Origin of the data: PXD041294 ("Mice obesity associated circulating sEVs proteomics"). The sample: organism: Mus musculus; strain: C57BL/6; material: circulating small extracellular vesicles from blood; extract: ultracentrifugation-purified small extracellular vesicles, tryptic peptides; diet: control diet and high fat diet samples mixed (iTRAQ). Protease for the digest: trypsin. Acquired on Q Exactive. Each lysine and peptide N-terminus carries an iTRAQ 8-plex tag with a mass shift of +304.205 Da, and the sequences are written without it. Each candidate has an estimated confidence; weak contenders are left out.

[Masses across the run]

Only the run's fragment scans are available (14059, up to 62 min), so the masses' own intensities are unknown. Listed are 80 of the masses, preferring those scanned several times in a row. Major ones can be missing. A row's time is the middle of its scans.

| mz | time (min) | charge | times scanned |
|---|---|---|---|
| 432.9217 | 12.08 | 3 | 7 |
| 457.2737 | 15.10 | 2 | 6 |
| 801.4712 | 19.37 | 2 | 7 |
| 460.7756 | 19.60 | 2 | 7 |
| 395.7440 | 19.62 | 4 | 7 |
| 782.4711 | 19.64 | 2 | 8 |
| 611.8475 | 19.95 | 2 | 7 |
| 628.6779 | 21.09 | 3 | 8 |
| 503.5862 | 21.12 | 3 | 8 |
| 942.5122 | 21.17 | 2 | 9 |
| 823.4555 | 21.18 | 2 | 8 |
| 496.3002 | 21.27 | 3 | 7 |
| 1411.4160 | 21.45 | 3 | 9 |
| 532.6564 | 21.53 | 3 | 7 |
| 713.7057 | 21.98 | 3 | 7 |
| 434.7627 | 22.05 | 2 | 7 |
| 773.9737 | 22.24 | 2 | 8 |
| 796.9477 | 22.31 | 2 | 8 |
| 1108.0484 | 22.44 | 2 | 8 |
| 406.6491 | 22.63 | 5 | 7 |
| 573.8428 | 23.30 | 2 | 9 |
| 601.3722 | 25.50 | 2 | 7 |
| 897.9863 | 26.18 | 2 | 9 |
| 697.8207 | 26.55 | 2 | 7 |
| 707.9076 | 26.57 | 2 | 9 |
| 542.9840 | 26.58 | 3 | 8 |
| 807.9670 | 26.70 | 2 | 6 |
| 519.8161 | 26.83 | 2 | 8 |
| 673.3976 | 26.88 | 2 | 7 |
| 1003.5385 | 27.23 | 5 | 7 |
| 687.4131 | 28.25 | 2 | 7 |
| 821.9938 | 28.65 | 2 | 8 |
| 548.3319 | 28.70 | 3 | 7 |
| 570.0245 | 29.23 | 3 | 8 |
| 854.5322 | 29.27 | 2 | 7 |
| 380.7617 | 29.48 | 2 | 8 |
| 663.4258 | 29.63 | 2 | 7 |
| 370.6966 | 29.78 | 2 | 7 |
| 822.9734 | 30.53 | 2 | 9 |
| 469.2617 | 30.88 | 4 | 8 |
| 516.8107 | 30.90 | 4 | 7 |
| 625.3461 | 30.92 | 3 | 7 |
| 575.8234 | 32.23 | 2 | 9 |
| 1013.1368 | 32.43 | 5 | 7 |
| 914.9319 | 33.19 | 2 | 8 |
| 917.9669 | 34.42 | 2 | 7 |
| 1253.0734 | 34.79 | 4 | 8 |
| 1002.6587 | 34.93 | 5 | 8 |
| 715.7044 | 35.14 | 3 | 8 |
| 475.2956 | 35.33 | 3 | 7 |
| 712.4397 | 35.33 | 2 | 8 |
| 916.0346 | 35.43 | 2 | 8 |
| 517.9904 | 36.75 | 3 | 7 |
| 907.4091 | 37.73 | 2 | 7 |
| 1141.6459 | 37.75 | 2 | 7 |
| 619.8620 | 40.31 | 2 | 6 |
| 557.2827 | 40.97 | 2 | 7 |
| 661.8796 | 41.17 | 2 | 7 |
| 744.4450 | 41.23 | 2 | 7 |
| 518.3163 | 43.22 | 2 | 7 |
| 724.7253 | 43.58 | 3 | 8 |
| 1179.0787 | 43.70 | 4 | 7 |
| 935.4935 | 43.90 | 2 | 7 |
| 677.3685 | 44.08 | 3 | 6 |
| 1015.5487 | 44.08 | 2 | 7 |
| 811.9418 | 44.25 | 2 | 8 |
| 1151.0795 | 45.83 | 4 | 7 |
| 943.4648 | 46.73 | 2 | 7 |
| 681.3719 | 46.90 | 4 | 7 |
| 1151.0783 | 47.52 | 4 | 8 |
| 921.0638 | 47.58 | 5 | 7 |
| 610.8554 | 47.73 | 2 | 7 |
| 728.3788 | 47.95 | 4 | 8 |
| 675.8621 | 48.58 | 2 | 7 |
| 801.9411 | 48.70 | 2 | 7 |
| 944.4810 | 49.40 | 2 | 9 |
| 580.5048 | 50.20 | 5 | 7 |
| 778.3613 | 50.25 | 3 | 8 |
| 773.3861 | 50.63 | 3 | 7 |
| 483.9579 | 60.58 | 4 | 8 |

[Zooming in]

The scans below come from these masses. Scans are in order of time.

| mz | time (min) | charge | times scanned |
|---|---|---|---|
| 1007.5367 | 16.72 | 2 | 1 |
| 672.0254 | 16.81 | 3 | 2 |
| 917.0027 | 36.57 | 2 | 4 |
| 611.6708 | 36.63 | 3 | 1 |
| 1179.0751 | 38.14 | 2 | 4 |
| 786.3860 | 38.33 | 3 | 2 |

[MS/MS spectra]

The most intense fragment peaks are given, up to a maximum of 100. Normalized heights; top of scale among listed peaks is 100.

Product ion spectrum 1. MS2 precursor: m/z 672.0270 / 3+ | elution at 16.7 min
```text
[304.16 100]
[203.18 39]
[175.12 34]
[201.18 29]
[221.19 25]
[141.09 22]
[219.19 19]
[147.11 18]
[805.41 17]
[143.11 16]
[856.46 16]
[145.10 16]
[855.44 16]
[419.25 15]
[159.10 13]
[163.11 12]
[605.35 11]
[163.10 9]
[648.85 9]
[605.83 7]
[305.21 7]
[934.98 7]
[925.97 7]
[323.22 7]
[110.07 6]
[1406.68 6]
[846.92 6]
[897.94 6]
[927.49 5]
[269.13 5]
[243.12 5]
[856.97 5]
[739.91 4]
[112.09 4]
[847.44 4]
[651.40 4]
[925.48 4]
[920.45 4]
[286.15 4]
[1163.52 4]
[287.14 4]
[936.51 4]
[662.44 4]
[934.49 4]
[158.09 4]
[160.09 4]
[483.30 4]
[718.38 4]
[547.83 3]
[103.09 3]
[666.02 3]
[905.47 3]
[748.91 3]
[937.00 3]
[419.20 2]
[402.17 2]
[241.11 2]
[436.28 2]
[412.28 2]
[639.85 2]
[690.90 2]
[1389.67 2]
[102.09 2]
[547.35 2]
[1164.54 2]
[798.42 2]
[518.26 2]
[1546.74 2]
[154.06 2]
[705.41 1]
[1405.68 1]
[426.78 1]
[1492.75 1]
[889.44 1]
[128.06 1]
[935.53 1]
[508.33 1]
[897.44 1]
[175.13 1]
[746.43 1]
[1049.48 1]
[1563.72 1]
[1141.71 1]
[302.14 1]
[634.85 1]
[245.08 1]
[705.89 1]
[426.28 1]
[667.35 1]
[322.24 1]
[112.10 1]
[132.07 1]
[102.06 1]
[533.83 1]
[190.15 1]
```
Proposed peptide: NKNEDSLSVDER - very high, 99%
Peak annotations: immonium E 102.06, immonium R-NH3 112.09, y1-NH3 158.09, y1 175.12, y2-H2O 286.15, y2-NH3 287.14, SVD internal 302.14, y2 304.16, y3-NH3 402.17, y3 419.20, b1 419.25, b2^2 426.28, b3^2 483.30, y4 518.26, b4^2 547.83, b5^2 605.35, b6-H2O^2 639.85, b6^2 648.85, p-H2O^3 666.02, y6 718.38, b8-H2O^2 739.91, b8^2 748.91, y11^2 798.42, y7 805.41, b10-NH3^2 847.44, y8 920.45, y9 1049.48, y10 1163.52

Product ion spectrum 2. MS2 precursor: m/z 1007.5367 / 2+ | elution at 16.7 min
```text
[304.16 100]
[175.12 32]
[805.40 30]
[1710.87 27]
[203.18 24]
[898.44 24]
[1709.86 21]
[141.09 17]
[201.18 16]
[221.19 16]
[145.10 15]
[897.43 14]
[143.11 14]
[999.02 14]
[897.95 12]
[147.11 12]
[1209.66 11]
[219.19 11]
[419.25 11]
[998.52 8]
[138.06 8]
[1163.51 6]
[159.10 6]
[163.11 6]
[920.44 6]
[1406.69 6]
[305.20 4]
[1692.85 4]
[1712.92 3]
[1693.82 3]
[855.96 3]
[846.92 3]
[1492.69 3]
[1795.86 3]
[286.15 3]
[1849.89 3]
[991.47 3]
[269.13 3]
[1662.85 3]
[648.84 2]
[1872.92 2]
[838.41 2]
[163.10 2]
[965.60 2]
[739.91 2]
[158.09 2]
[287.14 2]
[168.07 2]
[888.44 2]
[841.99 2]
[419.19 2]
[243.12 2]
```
Same neutral mass as scan 1, in a different charge state and at about the same time. Shared peaks include scan 1's b1, b6^2, y1, y2, y3, y7, y8 and y10.
Proposed peptide: NKNEDSLSVDER - very high, 99%
Peak annotations: y1-NH3 158.09, y1 175.12, y2-H2O 286.15, y2-NH3 287.14, y2 304.16, y3 419.19, b1 419.25, b6^2 648.84, b8-H2O^2 739.91, y7 805.40, b10^2 855.96, y8 920.44, b3 965.60, p-H2O^2 998.52, p-NH3^2 999.02, y10 1163.51, b5 1209.66

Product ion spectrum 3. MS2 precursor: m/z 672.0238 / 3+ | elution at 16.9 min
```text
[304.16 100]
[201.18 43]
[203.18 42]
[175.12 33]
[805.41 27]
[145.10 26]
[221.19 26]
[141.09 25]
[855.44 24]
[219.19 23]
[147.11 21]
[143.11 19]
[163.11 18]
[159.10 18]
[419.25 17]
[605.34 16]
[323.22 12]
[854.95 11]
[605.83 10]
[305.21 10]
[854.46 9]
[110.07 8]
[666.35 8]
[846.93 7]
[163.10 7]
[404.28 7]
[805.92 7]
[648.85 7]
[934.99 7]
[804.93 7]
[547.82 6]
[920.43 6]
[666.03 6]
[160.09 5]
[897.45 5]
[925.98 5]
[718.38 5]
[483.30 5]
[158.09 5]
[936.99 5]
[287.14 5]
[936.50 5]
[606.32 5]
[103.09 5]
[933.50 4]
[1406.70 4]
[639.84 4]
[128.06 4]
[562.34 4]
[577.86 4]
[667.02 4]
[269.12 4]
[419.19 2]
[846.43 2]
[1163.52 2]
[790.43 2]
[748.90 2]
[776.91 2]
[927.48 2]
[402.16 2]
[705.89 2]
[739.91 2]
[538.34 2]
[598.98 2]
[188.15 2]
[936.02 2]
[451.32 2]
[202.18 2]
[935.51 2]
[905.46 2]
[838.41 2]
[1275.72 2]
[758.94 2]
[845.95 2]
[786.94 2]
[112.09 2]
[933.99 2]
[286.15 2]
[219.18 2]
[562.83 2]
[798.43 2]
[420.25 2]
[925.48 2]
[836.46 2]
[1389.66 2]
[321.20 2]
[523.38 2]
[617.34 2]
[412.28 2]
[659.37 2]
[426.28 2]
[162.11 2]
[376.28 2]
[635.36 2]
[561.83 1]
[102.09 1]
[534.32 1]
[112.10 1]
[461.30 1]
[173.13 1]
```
Same neutral mass as scan 2, at another charge and at about the same time. Shared peaks include that scan's b1, b6^2, y1, y2, y3, y7, y8 and y10.
Proposed peptide: NKNEDSLSVDER - very high, 99%
Peak annotations: immonium R-NH3 112.09, y1-NH3 158.09, y1 175.12, y2-H2O 286.15, y2-NH3 287.14, y2 304.16, y3-NH3 402.16, y3 419.19, b1 419.25, b2^2 426.28, b3^2 483.30, b4^2 547.82, b5^2 605.34, b6-H2O^2 639.84, b6^2 648.85, p-H2O^3 666.03, p-NH3^3 666.35, y6 718.38, b8-H2O^2 739.91, b8^2 748.90, b9^2 798.43, y7 805.41, y8 920.43, y10 1163.52

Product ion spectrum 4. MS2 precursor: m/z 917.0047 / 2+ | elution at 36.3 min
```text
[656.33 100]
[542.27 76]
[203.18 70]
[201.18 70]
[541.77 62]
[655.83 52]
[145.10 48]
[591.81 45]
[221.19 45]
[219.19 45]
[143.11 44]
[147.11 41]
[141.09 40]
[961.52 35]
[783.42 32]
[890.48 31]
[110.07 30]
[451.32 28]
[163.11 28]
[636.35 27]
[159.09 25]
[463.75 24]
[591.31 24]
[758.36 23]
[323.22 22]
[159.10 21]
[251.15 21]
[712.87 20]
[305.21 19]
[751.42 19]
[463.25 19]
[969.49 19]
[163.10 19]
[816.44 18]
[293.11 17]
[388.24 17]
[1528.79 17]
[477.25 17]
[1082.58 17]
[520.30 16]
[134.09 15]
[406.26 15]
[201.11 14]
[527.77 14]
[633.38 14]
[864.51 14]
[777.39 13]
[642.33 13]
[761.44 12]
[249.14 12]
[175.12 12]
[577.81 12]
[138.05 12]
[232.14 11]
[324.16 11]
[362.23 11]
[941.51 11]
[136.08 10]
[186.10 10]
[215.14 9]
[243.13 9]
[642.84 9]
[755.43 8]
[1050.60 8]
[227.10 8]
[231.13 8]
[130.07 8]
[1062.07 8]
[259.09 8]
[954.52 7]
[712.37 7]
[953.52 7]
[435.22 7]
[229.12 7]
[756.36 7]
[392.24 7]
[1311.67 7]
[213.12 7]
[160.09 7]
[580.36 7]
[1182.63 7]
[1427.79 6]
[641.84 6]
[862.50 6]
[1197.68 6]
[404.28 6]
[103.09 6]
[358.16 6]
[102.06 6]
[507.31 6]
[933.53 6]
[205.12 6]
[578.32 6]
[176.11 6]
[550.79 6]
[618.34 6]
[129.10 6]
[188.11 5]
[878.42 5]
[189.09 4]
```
Proposed peptide: TTEFWLGNEK - high, 90%
Peak annotations: immonium E 102.06, immonium W 159.09, b1 406.26, y1 451.32, b2 507.31, y2 580.36, b3-H2O 618.34, b3 636.35, y4 751.42, b4 783.42, y5 864.51, b5 969.49, y6 1050.60, b6 1082.58

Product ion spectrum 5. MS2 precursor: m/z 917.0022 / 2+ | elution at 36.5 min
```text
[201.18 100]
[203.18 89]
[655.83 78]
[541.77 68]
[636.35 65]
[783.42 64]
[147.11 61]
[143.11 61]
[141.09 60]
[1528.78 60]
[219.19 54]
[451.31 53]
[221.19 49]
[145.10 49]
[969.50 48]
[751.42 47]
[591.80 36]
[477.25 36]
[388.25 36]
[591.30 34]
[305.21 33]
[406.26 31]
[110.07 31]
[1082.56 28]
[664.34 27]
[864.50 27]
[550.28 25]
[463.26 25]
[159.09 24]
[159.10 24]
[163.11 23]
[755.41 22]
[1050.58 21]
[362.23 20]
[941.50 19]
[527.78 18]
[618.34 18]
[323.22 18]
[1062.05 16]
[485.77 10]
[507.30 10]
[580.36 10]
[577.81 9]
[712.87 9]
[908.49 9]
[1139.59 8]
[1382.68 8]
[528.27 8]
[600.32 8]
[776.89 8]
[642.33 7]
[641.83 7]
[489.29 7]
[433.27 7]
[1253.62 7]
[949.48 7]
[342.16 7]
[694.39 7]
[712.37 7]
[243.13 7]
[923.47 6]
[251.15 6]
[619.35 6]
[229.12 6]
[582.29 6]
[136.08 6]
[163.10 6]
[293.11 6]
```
The same precursor as scan 4 and at about the same time. Recurring here: that scan's b4, b5, b6, y1, y2, y4, y5 and y6.
Proposed peptide: TTEFWLGNEK - very high, 99%
Peak annotations: immonium W 159.09, cleaved tag 305.21, b1 406.26, y1 451.31, b2-H2O 489.29, b2 507.30, y2 580.36, b3-H2O 618.34, b3 636.35, y3 694.39, y4 751.42, b4 783.42, y5 864.50, p-NH3^2 908.49, a5 941.50, b5 969.50, y6 1050.58, b6 1082.56, b7 1139.59, b8 1253.62, b9 1382.68

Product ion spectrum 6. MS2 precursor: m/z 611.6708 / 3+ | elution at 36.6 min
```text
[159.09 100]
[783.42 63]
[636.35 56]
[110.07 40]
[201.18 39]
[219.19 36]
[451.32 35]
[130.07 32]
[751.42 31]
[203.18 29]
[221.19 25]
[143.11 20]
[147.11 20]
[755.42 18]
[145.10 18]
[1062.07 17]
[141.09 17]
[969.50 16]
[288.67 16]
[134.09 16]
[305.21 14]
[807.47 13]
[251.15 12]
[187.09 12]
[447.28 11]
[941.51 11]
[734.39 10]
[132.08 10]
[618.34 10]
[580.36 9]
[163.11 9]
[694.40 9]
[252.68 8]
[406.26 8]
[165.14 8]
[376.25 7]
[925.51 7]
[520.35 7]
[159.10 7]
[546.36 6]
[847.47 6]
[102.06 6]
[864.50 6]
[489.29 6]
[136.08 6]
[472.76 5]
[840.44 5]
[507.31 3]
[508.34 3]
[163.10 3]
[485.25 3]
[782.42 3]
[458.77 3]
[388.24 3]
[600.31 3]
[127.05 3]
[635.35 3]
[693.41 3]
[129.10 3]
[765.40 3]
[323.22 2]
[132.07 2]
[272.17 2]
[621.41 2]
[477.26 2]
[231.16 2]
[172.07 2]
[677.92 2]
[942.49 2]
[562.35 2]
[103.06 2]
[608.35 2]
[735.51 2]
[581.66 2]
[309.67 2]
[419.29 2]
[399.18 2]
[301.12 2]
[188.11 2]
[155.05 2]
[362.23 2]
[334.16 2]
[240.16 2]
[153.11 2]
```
Same neutral mass as scan 5, at another charge and at about the same time. Shared peaks include scan 5's b3, b4, b5, y1, y2, y3, y4 and y5.
Proposed peptide: TTEFWLGNEK - very high, 99%
Peak annotations: immonium E 102.06, immonium W 159.09, cleaved tag 305.21, b1 406.26, y1 451.32, b2-H2O 489.29, b2 507.31, y2-H2O 562.35, y2 580.36, a3 608.35, b3-H2O 618.34, b3 636.35, y3 694.40, y4-NH3 734.39, y4 751.42, a4 755.42, b4-H2O 765.40, b4 783.42, y5 864.50, b5 969.50

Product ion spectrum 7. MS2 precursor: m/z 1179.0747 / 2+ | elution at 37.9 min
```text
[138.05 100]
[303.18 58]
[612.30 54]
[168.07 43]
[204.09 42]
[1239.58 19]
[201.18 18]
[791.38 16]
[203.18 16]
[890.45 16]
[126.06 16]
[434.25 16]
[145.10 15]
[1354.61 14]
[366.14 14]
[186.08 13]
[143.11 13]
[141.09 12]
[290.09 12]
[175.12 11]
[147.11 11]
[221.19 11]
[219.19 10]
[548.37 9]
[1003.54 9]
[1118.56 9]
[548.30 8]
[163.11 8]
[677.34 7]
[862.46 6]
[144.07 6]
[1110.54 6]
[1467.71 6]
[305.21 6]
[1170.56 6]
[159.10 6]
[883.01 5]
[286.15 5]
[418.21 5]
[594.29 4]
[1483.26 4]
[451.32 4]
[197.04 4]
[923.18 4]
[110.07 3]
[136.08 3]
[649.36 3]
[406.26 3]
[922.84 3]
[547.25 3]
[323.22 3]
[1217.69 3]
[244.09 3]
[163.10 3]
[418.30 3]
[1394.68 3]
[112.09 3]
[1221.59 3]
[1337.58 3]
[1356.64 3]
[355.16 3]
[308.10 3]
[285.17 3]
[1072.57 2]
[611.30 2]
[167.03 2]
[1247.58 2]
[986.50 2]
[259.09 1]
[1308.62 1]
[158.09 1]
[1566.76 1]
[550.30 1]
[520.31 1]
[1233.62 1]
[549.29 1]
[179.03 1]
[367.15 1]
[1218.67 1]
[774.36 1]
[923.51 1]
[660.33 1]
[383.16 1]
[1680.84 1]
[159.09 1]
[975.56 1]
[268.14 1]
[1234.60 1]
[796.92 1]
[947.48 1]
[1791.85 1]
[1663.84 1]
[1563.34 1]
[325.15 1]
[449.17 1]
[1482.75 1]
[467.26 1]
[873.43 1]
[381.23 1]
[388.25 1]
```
Proposed peptide: ENENVIN[+0.9840]EYSSILEDQR - very high, 99%
Peak annotations: immonium R-NH3 112.09, immonium Y 136.08, y1-NH3 158.09, y1 175.12, y2-H2O 285.17, y2-NH3 286.15, y2 303.18, cleaved tag 305.21, a1 406.26, y3 418.21, b1 434.25, a2 520.31, y4 547.25, b2 548.30, y5 660.33, b3 677.34, b4-NH3 774.36, b4 791.38, a5 862.46, b5-NH3 873.43, b5 890.45, y8 947.48, b6-NH3 986.50, b6 1003.54, y9 1110.54, b7 1118.56, p-NH3^2 1170.56, y10-H2O 1221.59, y10 1239.58, y11-NH3 1337.58, y11 1354.61, y12 1467.71, y13 1566.76, y15-H2O 1791.85

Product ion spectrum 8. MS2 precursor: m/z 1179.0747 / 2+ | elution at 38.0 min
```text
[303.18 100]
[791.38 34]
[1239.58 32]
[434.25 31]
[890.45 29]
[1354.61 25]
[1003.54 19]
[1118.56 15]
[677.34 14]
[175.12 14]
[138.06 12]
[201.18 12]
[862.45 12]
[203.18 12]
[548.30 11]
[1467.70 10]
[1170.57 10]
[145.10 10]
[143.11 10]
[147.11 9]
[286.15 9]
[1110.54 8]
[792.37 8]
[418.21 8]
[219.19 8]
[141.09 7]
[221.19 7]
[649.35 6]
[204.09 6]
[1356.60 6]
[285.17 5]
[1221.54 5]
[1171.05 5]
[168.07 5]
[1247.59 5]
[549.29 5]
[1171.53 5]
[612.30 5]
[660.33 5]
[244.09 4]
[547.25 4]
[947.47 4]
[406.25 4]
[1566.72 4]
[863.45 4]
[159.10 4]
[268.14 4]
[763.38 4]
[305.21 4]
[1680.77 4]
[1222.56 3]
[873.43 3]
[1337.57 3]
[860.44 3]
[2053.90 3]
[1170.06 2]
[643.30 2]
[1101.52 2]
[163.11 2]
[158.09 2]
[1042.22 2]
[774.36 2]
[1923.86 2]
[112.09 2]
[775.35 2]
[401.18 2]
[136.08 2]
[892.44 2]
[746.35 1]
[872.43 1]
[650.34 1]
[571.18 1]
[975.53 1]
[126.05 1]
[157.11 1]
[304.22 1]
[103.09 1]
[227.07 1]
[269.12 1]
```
Same precursor as scan 7 and at about the same time. The peaks in common include that scan's y3, y4, y5, y8, y9, y10, y11 and y12.
Proposed peptide: ENENVIN[+0.9840]EYSSILEDQR - very high, 99%
Peak annotations: immonium R-NH3 112.09, immonium Y 136.08, y1-H2O 157.11, y1-NH3 158.09, y1 175.12, NE internal 244.09, y2-H2O 285.17, y2-NH3 286.15, y2 303.18, y3-NH3 401.18, a1 406.25, y3 418.21, b1 434.25, y4 547.25, b2 548.30, y5-NH3 643.30, a3 649.35, y5 660.33, b3 677.34, b4-NH3 774.36, b4 791.38, y7 860.44, a5 862.45, b5-H2O 872.43, b5-NH3 873.43, b5 890.45, y8 947.47, a6 975.53, b6 1003.54, b7-NH3 1101.52, y9 1110.54, b7 1118.56, p-H2O^2 1170.06, p-NH3^2 1170.57, y10-NH3 1222.56, y10 1239.58, b8 1247.59, y11-NH3 1337.57, y11 1354.61, y12 1467.70, b11-H2O 1566.72, b12-NH3 1680.77

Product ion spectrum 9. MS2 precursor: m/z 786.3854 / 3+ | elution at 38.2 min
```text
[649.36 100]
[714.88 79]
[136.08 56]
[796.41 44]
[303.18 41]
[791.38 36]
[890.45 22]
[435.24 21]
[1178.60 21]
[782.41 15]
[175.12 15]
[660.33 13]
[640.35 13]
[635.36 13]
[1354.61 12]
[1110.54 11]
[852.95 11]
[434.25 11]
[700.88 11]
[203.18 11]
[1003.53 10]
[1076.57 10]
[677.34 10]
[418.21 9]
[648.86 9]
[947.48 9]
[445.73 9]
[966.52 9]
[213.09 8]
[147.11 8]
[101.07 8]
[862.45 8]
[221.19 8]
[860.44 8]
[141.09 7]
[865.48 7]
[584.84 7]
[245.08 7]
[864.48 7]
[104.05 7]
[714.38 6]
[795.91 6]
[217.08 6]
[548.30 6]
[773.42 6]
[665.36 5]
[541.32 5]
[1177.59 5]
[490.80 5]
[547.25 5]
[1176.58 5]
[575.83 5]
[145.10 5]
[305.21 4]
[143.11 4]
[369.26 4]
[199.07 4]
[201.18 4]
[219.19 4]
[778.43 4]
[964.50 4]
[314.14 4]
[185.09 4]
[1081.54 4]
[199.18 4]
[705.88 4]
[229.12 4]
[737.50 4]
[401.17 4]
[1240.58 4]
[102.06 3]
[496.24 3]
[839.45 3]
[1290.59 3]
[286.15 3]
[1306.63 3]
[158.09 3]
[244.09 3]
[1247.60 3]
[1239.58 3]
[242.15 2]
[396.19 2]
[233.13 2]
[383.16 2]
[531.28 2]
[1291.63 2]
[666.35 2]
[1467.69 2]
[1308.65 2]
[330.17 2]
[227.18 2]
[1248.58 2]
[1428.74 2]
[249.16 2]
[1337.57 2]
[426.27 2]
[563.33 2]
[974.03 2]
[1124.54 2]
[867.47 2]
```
The same neutral mass as scan 7, at another charge and at about the same time. Recurring here: that scan's y3, y4, y5, y8, y9, y10, y11 and y12.
Proposed peptide: ENENVIN[+0.9840]EYSSILEDQR - very high, 98%
Peak annotations: immonium Q 101.07, immonium E 102.06, immonium Y 136.08, y1-NH3 158.09, y1 175.12, IL-CO internal 199.18, N[+0.9840]E-CO internal 217.08, IL internal 227.18, IN[+0.9840] internal 229.12, NE internal 244.09, N[+0.9840]E internal 245.08, y2-NH3 286.15, y2 303.18, y3-NH3 401.17, y3 418.21, b1 434.25, b2-NH3 531.28, y4 547.25, b2 548.30, y5 660.33, b3 677.34, y6 773.42, b4 791.38, y7 860.44, a5 862.45, b5 890.45, y8 947.48, b6 1003.53, y9 1110.54, y10 1239.58, y10 iso1 1240.58, b8 1247.60, y11-NH3 1337.57, y11 1354.61, y12 1467.69

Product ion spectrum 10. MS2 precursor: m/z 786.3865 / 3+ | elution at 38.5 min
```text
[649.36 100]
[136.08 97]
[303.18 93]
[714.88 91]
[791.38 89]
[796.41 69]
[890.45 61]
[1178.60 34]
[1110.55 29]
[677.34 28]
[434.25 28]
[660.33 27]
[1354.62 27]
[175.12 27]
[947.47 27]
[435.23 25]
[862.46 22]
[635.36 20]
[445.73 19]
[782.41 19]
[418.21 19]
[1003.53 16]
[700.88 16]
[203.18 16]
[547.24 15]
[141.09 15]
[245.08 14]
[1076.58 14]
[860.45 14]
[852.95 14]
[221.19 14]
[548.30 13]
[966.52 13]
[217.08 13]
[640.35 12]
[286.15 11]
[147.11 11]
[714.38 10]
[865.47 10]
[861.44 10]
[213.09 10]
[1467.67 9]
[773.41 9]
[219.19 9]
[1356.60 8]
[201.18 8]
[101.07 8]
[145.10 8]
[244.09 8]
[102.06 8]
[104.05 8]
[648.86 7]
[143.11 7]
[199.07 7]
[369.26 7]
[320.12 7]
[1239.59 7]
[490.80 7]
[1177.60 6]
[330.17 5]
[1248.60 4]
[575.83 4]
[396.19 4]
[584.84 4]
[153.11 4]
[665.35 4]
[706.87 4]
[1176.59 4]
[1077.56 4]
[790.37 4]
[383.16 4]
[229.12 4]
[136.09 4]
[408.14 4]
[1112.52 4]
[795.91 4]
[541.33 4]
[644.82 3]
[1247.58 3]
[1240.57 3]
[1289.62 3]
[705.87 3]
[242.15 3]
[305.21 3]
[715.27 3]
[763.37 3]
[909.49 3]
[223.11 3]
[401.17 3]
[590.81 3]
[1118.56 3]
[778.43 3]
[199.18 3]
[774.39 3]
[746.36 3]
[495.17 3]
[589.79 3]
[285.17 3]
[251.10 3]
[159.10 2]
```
The same neutral mass as scan 7, in a different charge state. Shared peaks include that scan's y2, y3, y4, y5, y8, y9, y10 and y11.
Proposed peptide: ENENVIN[+0.9840]EYSSILEDQR - very high, 99%
Peak annotations: immonium Q 101.07, immonium E 102.06, immonium Y 136.08, y1 175.12, N[+0.9840]E-CO internal 217.08, YS-CO internal 223.11, IN[+0.9840] internal 229.12, NE internal 244.09, N[+0.9840]E internal 245.08, YS internal 251.10, y2-H2O 285.17, y2-NH3 286.15, y2 303.18, cleaved tag 305.21, y3-NH3 401.17, N[+0.9840]EY internal 408.14, y3 418.21, b1 434.25, N[+0.9840]EYS internal 495.17, y4 547.24, b2 548.30, y5 660.33, b3 677.34, y6 773.41, b4 791.38, y7 860.45, a5 862.46, b5 890.45, y8 947.47, b6 1003.53, y9 1110.55, b7 1118.56, y10 1239.59, b8 1247.58, y11 1354.62, y12 1467.67

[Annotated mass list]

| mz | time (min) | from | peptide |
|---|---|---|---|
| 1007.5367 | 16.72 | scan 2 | NKNEDSLSVDER |
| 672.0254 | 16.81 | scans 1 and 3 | NKNEDSLSVDER |
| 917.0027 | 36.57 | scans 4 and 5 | TTEFWLGNEK |
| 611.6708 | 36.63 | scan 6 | TTEFWLGNEK |
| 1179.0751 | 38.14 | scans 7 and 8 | ENENVIN[+0.9840]EYSSILEDQR |
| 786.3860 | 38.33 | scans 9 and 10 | ENENVIN[+0.9840]EYSSILEDQR |